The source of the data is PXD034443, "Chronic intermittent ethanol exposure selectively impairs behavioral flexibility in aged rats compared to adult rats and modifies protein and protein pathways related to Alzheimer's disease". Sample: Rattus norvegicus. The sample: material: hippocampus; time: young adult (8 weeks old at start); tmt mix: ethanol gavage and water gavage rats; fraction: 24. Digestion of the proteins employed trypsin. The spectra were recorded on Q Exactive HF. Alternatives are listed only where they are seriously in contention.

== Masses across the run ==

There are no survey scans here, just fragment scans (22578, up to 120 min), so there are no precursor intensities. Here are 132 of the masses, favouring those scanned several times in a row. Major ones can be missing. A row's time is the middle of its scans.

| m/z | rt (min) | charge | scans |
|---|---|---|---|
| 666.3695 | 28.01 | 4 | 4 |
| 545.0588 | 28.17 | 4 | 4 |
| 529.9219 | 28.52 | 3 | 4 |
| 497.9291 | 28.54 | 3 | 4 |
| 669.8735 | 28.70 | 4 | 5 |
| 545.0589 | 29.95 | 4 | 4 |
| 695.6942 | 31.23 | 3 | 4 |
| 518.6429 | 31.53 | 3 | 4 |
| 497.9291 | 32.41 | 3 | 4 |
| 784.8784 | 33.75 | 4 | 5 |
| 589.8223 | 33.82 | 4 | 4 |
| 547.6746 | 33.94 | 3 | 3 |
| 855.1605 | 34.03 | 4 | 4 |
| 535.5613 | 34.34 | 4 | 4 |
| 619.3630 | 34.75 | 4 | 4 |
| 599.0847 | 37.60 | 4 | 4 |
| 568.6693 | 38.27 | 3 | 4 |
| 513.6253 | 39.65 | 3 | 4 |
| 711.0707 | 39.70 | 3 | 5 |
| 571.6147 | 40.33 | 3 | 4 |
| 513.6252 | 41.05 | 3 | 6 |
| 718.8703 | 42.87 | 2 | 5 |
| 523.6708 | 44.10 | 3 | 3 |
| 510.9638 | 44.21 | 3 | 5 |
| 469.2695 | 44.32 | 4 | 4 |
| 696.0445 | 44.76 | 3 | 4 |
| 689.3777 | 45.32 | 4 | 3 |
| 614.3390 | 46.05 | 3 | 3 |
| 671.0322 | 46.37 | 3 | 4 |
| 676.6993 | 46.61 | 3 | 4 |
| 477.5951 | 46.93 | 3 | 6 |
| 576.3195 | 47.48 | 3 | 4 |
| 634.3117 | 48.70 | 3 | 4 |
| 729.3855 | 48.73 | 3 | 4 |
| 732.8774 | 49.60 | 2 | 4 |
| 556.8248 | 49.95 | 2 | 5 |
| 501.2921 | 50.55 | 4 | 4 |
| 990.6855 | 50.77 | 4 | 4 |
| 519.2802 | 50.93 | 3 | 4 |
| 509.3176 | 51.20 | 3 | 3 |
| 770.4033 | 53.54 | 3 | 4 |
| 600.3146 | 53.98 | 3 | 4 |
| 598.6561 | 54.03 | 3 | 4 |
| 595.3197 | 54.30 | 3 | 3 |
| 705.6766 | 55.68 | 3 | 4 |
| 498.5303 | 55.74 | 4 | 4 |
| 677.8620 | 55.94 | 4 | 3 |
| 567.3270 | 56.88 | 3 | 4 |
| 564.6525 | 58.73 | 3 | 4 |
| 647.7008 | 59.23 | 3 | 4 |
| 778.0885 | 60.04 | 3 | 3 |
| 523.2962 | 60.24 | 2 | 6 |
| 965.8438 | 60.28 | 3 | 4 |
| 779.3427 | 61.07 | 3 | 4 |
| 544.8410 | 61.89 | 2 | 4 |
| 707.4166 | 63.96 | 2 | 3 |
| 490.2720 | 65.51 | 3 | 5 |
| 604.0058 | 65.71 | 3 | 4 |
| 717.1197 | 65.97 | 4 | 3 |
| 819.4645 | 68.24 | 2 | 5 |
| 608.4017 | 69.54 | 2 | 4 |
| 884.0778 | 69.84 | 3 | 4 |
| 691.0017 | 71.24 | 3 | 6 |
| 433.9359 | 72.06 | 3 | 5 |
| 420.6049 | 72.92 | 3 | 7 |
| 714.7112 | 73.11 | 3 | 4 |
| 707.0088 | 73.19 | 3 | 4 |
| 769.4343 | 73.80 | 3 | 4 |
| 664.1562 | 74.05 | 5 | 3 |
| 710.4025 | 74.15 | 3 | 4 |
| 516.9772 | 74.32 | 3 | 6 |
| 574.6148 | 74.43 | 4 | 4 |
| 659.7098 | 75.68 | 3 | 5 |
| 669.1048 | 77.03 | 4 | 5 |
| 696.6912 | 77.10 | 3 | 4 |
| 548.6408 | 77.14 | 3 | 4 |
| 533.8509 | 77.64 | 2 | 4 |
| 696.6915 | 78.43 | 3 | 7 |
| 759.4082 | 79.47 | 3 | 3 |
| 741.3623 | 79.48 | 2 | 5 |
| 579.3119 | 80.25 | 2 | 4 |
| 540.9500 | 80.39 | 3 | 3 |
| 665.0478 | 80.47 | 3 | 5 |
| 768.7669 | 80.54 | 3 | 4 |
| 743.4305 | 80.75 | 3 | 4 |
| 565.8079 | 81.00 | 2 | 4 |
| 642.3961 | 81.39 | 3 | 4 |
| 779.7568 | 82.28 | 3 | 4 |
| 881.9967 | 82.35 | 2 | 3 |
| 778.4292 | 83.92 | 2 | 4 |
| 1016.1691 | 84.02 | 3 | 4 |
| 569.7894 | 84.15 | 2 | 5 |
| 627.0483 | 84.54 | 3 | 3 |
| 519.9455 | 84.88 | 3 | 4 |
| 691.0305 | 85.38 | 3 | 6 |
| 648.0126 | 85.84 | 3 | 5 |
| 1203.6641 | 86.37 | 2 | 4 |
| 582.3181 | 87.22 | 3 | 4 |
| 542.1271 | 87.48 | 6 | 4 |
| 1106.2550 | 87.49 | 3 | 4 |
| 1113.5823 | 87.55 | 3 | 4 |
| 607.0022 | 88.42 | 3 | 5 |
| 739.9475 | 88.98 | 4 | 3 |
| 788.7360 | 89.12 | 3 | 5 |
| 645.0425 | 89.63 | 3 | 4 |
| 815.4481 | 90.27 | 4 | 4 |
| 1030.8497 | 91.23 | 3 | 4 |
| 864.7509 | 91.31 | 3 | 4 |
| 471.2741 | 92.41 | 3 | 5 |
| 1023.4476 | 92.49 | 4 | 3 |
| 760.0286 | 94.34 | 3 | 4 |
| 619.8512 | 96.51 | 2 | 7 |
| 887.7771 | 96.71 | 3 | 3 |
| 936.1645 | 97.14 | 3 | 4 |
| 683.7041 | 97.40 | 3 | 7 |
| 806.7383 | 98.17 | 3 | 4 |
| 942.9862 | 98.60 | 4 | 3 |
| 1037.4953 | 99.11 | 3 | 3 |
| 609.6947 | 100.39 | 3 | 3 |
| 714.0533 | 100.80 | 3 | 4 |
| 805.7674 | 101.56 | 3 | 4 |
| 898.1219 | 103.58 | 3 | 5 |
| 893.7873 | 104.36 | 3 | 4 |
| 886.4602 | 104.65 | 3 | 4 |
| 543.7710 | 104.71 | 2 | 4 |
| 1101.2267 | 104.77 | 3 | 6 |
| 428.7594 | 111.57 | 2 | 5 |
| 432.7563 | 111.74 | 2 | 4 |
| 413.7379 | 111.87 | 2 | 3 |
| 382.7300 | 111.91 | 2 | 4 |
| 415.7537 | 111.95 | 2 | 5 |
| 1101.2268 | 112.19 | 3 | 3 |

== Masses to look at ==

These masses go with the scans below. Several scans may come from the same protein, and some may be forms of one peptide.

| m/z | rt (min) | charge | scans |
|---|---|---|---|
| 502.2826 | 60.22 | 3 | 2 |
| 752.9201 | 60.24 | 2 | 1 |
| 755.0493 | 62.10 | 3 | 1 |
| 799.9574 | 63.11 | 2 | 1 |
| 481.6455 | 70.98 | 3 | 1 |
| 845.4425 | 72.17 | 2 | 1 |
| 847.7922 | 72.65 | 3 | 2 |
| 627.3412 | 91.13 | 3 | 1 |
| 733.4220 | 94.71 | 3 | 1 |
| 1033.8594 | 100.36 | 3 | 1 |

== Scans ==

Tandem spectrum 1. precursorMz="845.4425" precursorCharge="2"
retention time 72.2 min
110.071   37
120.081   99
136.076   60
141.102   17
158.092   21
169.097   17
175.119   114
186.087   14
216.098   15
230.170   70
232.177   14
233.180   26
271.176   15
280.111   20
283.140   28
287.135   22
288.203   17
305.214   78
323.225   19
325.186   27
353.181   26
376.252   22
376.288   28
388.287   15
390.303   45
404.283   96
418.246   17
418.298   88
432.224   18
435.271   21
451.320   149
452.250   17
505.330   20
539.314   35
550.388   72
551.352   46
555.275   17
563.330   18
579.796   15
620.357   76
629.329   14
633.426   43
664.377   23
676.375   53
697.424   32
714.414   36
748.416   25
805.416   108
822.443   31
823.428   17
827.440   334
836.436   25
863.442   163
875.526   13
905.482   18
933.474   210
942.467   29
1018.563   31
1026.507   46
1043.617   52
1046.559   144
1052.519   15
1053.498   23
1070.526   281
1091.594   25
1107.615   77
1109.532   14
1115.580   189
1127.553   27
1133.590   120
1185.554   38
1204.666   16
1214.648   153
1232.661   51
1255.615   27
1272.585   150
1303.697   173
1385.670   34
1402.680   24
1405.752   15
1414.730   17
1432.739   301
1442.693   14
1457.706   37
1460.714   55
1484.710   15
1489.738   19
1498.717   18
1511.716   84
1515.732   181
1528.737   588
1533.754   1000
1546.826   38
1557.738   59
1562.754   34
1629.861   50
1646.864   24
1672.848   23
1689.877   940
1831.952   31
Peptide call: (+304.21)-LSDQDYTQFIR 99%
Fragment ions: 120.081 immonium F, 136.076 immonium Y, 158.092 y1-NH3, 175.119 y1, 271.176 y2-NH3, 288.203 y2, 305.214 whole tag, 390.303 a1, 418.246 y3-NH3, 418.298 b1, 435.271 y3, 505.330 b2, 563.330 y4, 620.357 b3, 664.377 y5, 748.416 b4, 827.440 y6, 836.436 prec-H2O²⁺, 863.442 b5, 942.467 y7, 1026.507 b6, 1052.519 y8-H2O, 1053.498 y8-NH3, 1070.526 y8, 1127.553 b7, 1185.554 y9, 1255.615 b8, 1272.585 y10, 1402.680 b9, 1689.877 prec
Likely interfering peptide: (+304.21)-AYHEQLSVAEITNAC(+57.02)FEPANQM(+15.99)VK(+304.21), charge 4, m/z 844.43; its peaks: 451.320 y1, 539.314 b2, 550.388 y2, 676.375 b3, 697.424 y3, 805.416 b4, 933.474 b5, 1046.559 b6, 1107.615 y7, 1133.590 b7, 1232.661 b8, 1303.697 b9, 1432.739 b10, 1646.864 b12, 1831.952 b14

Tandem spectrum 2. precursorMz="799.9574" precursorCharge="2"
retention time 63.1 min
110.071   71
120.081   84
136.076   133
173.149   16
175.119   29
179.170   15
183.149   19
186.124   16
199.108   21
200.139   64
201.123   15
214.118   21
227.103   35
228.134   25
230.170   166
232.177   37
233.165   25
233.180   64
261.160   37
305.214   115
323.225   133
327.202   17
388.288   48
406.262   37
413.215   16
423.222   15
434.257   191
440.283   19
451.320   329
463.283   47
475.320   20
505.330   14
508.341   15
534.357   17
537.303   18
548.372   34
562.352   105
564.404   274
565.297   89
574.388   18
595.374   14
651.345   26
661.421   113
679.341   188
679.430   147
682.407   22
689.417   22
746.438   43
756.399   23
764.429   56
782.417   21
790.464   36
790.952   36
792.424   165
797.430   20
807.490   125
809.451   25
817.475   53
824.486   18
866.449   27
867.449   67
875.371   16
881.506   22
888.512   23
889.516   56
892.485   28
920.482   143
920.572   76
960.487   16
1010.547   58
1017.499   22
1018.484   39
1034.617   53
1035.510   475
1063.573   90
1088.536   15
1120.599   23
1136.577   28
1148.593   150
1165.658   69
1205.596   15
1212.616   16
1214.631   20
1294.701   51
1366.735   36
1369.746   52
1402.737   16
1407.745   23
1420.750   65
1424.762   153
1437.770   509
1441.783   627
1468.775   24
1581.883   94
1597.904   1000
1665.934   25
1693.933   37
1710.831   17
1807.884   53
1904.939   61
Peptide call: (+304.21)-EMNLQDIK(+304.21) 99%
Fragment ions: 305.214 whole tag, 406.262 a1, 434.257 b1, 451.320 y1, 537.303 a2, 564.404 y2, 565.297 b2, 651.345 a3, 661.421 y3-H2O, 679.341 b3, 679.430 y3, 764.429 a4, 790.464 y4-NH3, 790.952 prec-H2O²⁺, 792.424 b4, 807.490 y4, 892.485 a5, 920.482 b5, 920.572 y5, 1017.499 b6-H2O, 1018.484 b6-NH3, 1034.617 y6, 1035.510 b6, 1120.599 a7, 1148.593 b7, 1165.658 y7

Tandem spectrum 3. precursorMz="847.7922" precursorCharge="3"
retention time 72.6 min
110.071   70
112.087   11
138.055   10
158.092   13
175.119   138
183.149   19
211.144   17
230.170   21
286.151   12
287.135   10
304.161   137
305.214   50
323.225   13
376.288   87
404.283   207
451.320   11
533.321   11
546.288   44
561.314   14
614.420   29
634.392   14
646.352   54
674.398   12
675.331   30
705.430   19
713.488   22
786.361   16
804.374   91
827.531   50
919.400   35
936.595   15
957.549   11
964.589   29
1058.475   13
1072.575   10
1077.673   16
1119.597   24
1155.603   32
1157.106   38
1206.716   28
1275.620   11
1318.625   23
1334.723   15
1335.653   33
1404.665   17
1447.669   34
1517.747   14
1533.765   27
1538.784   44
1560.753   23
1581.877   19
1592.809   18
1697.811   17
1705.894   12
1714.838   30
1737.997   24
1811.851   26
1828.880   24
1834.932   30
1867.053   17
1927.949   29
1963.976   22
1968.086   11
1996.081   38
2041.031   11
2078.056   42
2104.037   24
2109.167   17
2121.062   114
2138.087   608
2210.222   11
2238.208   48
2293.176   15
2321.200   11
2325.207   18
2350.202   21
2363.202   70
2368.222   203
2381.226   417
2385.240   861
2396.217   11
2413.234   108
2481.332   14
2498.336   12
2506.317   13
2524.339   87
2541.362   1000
Peptide call: (+304.21)-VPIVNHLEFLRDEELEER 99%
Fragment ions: 110.071 immonium H, 112.087 immonium R-NH3, 158.092 y1-NH3, 175.119 y1, 286.151 y2-H2O, 287.135 y2-NH3, 304.161 y2, 305.214 whole tag, 376.288 a1, 404.283 b1, 546.288 y4, 561.314 internal PIVNH, 614.420 b3, 674.398 internal PIVNHL, 675.331 y5, 713.488 b4, 786.361 y6-H2O, 804.374 y6, 827.531 b5, 919.400 y7, 936.595 a6, 964.589 b6, 1058.475 y8-NH3, 1077.673 b7, 1119.597 b16²⁺, 1206.716 b8, 1318.625 y10-NH3, 1335.653 y10, 1447.669 y11-NH3, 1560.753 y12-NH3, 1697.811 y13-NH3, 1714.838 y13, 1737.997 b12, 1811.851 y14-NH3, 1828.880 y14, 1867.053 b13, 1927.949 y15, 1968.086 a14, 1996.081 b14, 2041.031 y16, 2109.167 b15, 2121.062 y17-NH3, 2138.087 y17, 2210.222 a16, 2238.208 b16, 2541.362 prec

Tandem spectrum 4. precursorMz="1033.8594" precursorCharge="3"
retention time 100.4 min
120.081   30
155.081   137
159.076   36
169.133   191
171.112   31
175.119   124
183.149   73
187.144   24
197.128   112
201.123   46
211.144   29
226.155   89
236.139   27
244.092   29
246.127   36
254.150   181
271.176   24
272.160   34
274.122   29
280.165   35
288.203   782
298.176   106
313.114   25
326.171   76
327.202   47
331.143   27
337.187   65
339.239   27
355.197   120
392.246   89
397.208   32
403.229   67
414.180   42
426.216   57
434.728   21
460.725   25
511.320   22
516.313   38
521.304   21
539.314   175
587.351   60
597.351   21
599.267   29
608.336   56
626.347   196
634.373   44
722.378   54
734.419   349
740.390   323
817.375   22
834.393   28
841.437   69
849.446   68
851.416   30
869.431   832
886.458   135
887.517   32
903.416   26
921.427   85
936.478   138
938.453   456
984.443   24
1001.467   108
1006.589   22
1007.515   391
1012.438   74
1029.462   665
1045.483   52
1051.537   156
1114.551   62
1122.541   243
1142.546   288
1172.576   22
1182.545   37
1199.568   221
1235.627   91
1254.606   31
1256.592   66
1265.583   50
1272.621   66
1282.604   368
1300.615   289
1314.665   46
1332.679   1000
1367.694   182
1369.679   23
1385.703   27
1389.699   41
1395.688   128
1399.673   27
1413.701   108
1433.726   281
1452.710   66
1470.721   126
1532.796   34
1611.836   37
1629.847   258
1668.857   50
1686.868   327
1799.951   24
Peptide call: (+304.21)-SFSNEC(+57.02)LGTIGPVTPLDASDFALDIR 99%
Fragment ions: 120.081 immonium F, 155.081 internal GP, 159.076 internal GT, 169.133 internal PV-CO, 171.112 internal LG, 175.119 y1, 183.149 internal PL-CO, 197.128 internal PV, 201.123 internal VT, 211.144 internal PL, 244.092 internal NE, 246.127 internal C(+57.02)L-CO, 254.150 internal GPV, 271.176 y2-NH3, 272.160 internal LGT, 274.122 internal C(+57.02)L, 280.165 internal PVT-H2O, 288.203 y2, 298.176 internal PVT, 326.171 internal PLD, 331.143 internal C(+57.02)LG, 355.197 internal GPVT, 392.246 b1, 397.208 internal PLDA, 403.229 y3, 511.320 a2, 516.313 y4, 521.304 b2-H2O, 539.314 b2, 587.351 y5, 599.267 internal PLDASD, 608.336 b3-H2O, 626.347 b3, 722.378 b4-H2O, 734.419 y6, 740.390 b4, 841.437 a5, 849.446 y7, 851.416 b5-H2O, 869.431 b5, 936.478 y8, 1001.467 a6, 1007.515 y9, 1012.438 b6-NH3, 1029.462 b6, 1114.551 a7, 1122.541 y10, 1142.546 b7, 1182.545 b8-NH3, 1199.568 b8, 1235.627 y11, 1272.621 y24-NH3²⁺, 1282.604 b9-H2O, 1300.615 b9, 1314.665 y12-H2O, 1332.679 y12, 1385.703 a10, 1395.688 b10-H2O, 1413.701 b10, 1433.726 y13, 1452.710 b11-H2O, 1470.721 b11, 1532.796 y14, 1611.836 y15-H2O, 1629.847 y15, 1668.857 y16-H2O, 1686.868 y16, 1799.951 y17

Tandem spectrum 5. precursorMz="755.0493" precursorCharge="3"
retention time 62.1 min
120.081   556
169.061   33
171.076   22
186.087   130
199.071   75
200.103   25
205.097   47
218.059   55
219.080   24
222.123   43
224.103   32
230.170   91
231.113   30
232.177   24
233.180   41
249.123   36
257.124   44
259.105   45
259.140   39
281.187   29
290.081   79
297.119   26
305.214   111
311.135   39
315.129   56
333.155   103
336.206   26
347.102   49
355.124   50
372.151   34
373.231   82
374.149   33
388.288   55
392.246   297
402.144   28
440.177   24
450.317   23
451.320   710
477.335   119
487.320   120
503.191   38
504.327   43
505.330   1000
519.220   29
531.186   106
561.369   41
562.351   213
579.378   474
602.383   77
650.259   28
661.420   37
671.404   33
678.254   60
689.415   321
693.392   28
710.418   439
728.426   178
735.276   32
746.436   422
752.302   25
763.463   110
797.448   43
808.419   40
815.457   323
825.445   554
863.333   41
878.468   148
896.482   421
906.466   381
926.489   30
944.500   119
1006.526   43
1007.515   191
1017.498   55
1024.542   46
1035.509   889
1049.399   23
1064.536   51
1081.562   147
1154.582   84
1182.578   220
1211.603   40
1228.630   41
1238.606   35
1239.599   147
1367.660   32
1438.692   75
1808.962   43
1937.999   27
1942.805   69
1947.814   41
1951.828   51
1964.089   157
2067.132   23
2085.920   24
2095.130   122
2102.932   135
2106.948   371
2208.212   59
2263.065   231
Peptide call: (+304.21)-SLPSGC(+57.02)EFGQADMQK(+304.21) 99%
Fragment ions: 120.081 immonium F, 186.087 internal GQ, 200.103 internal QA, 205.097 internal FG, 218.059 internal GC(+57.02), 257.124 internal GQA, 290.081 internal C(+57.02)E, 305.214 whole tag, 315.129 internal QAD, 333.155 internal FGQ, 347.102 internal GC(+57.02)E, 372.151 internal GQAD, 392.246 b1, 402.144 internal PSGC(+57.02), 451.320 y1, 477.335 a2, 487.320 b2-H2O, 505.330 b2, 531.186 internal PSGC(+57.02)E, 561.369 y2-H2O, 562.351 y2-NH3, 579.378 y2, 602.383 b3, 661.420 a4, 671.404 b4-H2O, 678.254 internal PSGC(+57.02)EF, 689.415 b4, 693.392 y3-NH3, 710.418 y3, 728.426 b5-H2O, 746.436 b5, 808.419 y4-NH3, 825.445 y4, 878.468 y5-H2O, 896.482 y5, 906.466 b6, 1006.526 y6-H2O, 1007.515 y6-NH3, 1017.498 b7-H2O, 1024.542 y6, 1035.509 b7, 1064.536 y7-NH3, 1081.562 y7, 1154.582 a8, 1182.578 b8, 1211.603 y8-NH3, 1228.630 y8, 1239.599 b9, 1367.660 b10, 1438.692 b11

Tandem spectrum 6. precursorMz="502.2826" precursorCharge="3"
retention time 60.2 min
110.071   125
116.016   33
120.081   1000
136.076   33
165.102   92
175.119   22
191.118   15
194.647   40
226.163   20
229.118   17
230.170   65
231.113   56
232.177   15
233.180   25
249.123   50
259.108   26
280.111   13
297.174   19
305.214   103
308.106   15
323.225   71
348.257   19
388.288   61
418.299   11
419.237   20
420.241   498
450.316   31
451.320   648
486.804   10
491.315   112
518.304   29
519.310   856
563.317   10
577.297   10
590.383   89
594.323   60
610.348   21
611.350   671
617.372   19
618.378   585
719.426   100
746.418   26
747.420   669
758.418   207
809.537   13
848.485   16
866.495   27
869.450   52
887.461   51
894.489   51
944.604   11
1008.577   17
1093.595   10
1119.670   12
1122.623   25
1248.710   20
Peptide call: (+304.21)-DVVEFC(+57.02)K(+304.21) 99%
Fragment ions: 120.081 immonium F, 226.163 y1²⁺, 229.118 internal VE, 280.111 internal FC(+57.02)-CO, 305.214 whole tag, 308.106 internal FC(+57.02), 420.241 b1, 451.320 y1, 491.315 a2, 519.310 b2, 590.383 a3, 594.323 y2-NH3, 611.350 y2, 618.378 b3, 719.426 a4, 747.420 b4, 758.418 y3, 866.495 a5, 869.450 y4-H2O, 887.461 y4, 894.489 b5

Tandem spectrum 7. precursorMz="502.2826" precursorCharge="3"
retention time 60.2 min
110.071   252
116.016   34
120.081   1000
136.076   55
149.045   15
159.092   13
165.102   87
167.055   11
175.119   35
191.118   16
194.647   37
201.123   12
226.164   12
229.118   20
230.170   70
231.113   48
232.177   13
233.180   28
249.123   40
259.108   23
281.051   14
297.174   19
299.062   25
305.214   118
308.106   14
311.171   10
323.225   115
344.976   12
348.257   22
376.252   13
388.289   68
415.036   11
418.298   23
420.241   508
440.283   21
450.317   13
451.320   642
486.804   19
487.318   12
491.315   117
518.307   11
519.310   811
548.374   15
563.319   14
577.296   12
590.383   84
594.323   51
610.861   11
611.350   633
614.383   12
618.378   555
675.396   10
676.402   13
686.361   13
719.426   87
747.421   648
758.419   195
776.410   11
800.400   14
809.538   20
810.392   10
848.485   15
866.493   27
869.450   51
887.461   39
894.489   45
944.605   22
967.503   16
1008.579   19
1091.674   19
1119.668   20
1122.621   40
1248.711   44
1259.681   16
Same precursor as scan 6 and at about the same time. Shared peaks include scan 6's b3, b4, b5, y1, y1²⁺, y2, y3 and y4.
Peptide call: (+304.21)-DVVEFC(+57.02)K(+304.21) 99%
Fragment ions: 120.081 immonium F, 201.123 internal VE-CO, 226.164 y1²⁺, 229.118 internal VE, 305.214 whole tag, 308.106 internal FC(+57.02), 420.241 b1, 451.320 y1, 491.315 a2, 519.310 b2, 590.383 a3, 594.323 y2-NH3, 611.350 y2, 618.378 b3, 719.426 a4, 747.421 b4, 758.419 y3, 866.493 a5, 869.450 y4-H2O, 887.461 y4, 894.489 b5

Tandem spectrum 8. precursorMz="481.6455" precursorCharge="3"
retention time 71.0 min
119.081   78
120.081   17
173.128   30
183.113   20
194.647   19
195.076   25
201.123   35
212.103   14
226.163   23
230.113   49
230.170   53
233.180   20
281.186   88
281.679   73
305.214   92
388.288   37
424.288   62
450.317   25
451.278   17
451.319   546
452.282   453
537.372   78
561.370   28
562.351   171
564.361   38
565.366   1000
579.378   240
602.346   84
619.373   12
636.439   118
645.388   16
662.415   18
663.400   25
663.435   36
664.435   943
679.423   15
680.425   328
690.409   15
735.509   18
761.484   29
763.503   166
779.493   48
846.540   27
Peptide call: (+304.21)-FLVVTQK(+304.21) 99%
Fragment ions: 120.081 immonium F, 173.128 internal VT-CO, 183.113 internal VT-H2O, 201.123 internal VT, 212.103 internal TQ-H2O, 226.163 y1²⁺, 230.113 internal TQ, 281.679 y2-NH3²⁺, 305.214 whole tag, 424.288 a1, 451.319 y1, 452.282 b1, 537.372 a2, 561.370 y2-H2O, 562.351 y2-NH3, 565.366 b2, 579.378 y2, 636.439 a3, 662.415 y3-H2O, 663.400 y3-NH3, 664.435 b3, 680.425 y3, 735.509 a4, 761.484 y4-H2O, 763.503 b4, 779.493 y4, 846.540 b5-H2O

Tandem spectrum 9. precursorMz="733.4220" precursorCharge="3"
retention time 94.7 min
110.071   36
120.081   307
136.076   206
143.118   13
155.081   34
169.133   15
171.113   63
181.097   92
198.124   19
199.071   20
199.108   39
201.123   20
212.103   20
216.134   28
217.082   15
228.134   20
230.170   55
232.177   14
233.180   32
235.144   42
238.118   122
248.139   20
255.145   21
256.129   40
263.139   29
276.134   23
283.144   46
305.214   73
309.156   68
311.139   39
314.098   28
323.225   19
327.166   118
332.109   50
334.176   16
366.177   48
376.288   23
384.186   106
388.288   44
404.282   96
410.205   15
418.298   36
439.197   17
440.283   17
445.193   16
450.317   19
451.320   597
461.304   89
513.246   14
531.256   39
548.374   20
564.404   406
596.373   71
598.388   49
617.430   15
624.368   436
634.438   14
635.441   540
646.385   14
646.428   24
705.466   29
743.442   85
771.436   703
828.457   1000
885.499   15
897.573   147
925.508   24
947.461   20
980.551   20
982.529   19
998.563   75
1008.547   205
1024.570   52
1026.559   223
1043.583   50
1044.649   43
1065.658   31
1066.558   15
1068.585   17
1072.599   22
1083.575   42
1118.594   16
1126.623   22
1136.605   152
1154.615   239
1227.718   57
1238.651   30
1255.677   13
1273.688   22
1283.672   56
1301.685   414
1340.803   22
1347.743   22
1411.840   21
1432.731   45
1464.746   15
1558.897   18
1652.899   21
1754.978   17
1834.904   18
Peptide call: (+304.21)-VGYFGPTQFYVALK(+304.21) 99%
Fragment ions: 120.081 immonium F, 136.076 immonium Y, 143.118 internal VA-CO, 155.081 internal GP, 171.113 internal VA, 181.097 internal PT-H2O, 199.108 internal PT, 235.144 internal YV-CO, 238.118 internal GPT-H2O, 248.139 internal QF-CO, 256.129 internal GPT, 263.139 internal YV, 276.134 internal QF, 283.144 internal YF-CO, 305.214 whole tag, 309.156 internal PTQ-H2O, 311.139 internal YF, 327.166 internal PTQ, 334.176 internal YVA, 376.288 a1, 384.186 internal GPTQ, 404.282 b1, 410.205 internal FYV, 439.197 internal QFY, 451.320 y1, 461.304 b2, 564.404 y2, 596.373 a3, 617.430 y3-H2O, 624.368 b3, 635.441 y3, 743.442 a4, 771.436 b4, 828.457 b5, 897.573 y5, 925.508 b6, 998.563 a7, 1008.547 b7-H2O, 1026.559 b7, 1044.649 y6, 1126.623 a8, 1136.605 b8-H2O, 1154.615 b8, 1273.688 a9, 1283.672 b9-H2O, 1301.685 b9, 1464.746 b10

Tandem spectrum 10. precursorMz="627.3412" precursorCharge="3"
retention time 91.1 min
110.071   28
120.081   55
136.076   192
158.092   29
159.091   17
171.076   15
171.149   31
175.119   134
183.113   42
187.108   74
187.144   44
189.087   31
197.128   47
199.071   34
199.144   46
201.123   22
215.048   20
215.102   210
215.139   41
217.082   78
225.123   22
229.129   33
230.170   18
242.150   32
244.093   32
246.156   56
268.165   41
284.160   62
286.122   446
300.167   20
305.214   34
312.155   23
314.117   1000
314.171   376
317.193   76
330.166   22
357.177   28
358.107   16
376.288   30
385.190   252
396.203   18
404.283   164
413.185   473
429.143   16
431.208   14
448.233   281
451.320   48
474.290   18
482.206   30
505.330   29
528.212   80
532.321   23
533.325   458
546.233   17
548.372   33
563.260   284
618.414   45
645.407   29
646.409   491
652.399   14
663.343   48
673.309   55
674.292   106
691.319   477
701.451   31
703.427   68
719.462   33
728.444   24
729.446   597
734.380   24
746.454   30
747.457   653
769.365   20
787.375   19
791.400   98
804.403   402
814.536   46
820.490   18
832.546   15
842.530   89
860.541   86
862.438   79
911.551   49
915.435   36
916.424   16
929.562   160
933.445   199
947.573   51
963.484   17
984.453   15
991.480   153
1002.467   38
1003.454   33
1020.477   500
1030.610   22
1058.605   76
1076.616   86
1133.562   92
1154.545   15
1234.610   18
Peptide call: (+304.21)-VELTLSELQDMAAR 99%
Fragment ions: 158.092 y1-NH3, 175.119 y1, 183.113 internal LS-H2O, 187.144 internal LT-CO, 189.087 internal SE-CO, 197.128 internal LT-H2O, 199.071 internal SE-H2O, 201.123 internal LS, 215.139 internal LT, 217.082 internal SE, 229.129 y2-NH3, 242.150 internal LQ, 244.093 internal QD, 246.156 y2, 300.167 y3-NH3, 305.214 whole tag, 312.155 internal LSE-H2O, 317.193 y3, 330.166 internal LSE, 357.177 internal LQD, 376.288 a1, 404.283 b1, 431.208 y4-NH3, 448.233 y4, 505.330 a2, 533.325 b2, 546.233 y5-NH3, 563.260 y5, 618.414 a3, 646.409 b3, 673.309 y6-H2O, 674.292 y6-NH3, 691.319 y6, 719.462 a4, 729.446 b4-H2O, 747.457 b4, 787.375 y7-NH3, 804.403 y7, 832.546 a5, 842.530 b5-H2O, 860.541 b5, 915.435 y8-H2O, 916.424 y8-NH3, 929.562 b6-H2O, 933.445 y8, 947.573 b6, 1002.467 y9-H2O, 1003.454 y9-NH3, 1020.477 y9, 1058.605 b7-H2O, 1076.616 b7, 1133.562 y10, 1234.610 y11

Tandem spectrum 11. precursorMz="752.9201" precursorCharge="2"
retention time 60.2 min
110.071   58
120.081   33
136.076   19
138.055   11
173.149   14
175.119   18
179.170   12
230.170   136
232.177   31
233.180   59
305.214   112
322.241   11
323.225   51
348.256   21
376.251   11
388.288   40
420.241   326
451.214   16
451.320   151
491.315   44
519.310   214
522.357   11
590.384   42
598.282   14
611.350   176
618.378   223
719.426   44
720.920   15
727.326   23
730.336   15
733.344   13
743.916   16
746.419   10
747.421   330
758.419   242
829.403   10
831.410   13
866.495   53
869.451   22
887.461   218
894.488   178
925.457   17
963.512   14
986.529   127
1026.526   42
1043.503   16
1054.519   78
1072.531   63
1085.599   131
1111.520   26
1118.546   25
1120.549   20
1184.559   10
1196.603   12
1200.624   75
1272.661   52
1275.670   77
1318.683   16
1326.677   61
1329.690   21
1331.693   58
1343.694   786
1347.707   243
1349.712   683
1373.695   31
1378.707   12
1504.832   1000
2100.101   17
The same neutral mass as scan 6, at another charge and at about the same time. Recurring here: scan 6's b2, b3, b4, b5, y1, y2, y3 and y4.
Peptide call: (+304.21)-DVVEFC(+57.02)K(+304.21) 99%
Fragment ions: 120.081 immonium F, 305.214 whole tag, 420.241 b1, 451.320 y1, 491.315 a2, 519.310 b2, 590.384 a3, 611.350 y2, 618.378 b3, 719.426 a4, 743.916 prec-H2O²⁺, 747.421 b4, 758.419 y3, 866.495 a5, 869.451 y4-H2O, 887.461 y4, 894.488 b5, 986.529 y5, 1026.526 a6, 1054.519 b6, 1085.599 y6, 1504.832 prec

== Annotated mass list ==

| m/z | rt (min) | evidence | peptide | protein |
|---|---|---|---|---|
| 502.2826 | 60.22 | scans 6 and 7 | (+304.21)-DVVEFC(+57.02)K(+304.21) | Ppp1r13b |
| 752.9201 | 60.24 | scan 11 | (+304.21)-DVVEFC(+57.02)K(+304.21) | Ppp1r13b |
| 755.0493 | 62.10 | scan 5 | (+304.21)-SLPSGC(+57.02)EFGQADMQK(+304.21) | Huwe1 |
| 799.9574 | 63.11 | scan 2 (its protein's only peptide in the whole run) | (+304.21)-EMNLQDIK(+304.21) | Exoc4 (rests on one peptide) |
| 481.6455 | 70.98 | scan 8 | (+304.21)-FLVVTQK(+304.21) | Huwe1 |
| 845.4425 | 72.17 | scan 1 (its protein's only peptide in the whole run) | (+304.21)-LSDQDYTQFIR | Mrps9 (rests on one peptide) |
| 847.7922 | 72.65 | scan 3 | (+304.21)-VPIVNHLEFLRDEELEER | Huwe1 |
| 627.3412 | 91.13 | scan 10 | (+304.21)-VELTLSELQDMAAR | Ppp1r13b |
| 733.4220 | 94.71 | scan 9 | (+304.21)-VGYFGPTQFYVALK(+304.21) | Reps2 |
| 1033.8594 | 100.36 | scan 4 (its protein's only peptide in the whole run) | (+304.21)-SFSNEC(+57.02)LGTIGPVTPLDASDFALDIR | Pam (rests on one peptide) |

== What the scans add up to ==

- Scans 3, 5 and 8: 3 peptides of E3 ubiquitin-protein ligase HUWE1 (Huwe1, P51593). These scans cover residues 1035-1049, 1317-1323 and 2749-2766 of its 4454 residues.
- Scans 6, 7, 10 and 11: 2 peptides of Protein phosphatase 1, regulatory subunit 13B (Ppp1r13b, A0ABK0LM46). These scans cover residues 127-133 and 221-234 of its 1185 residues.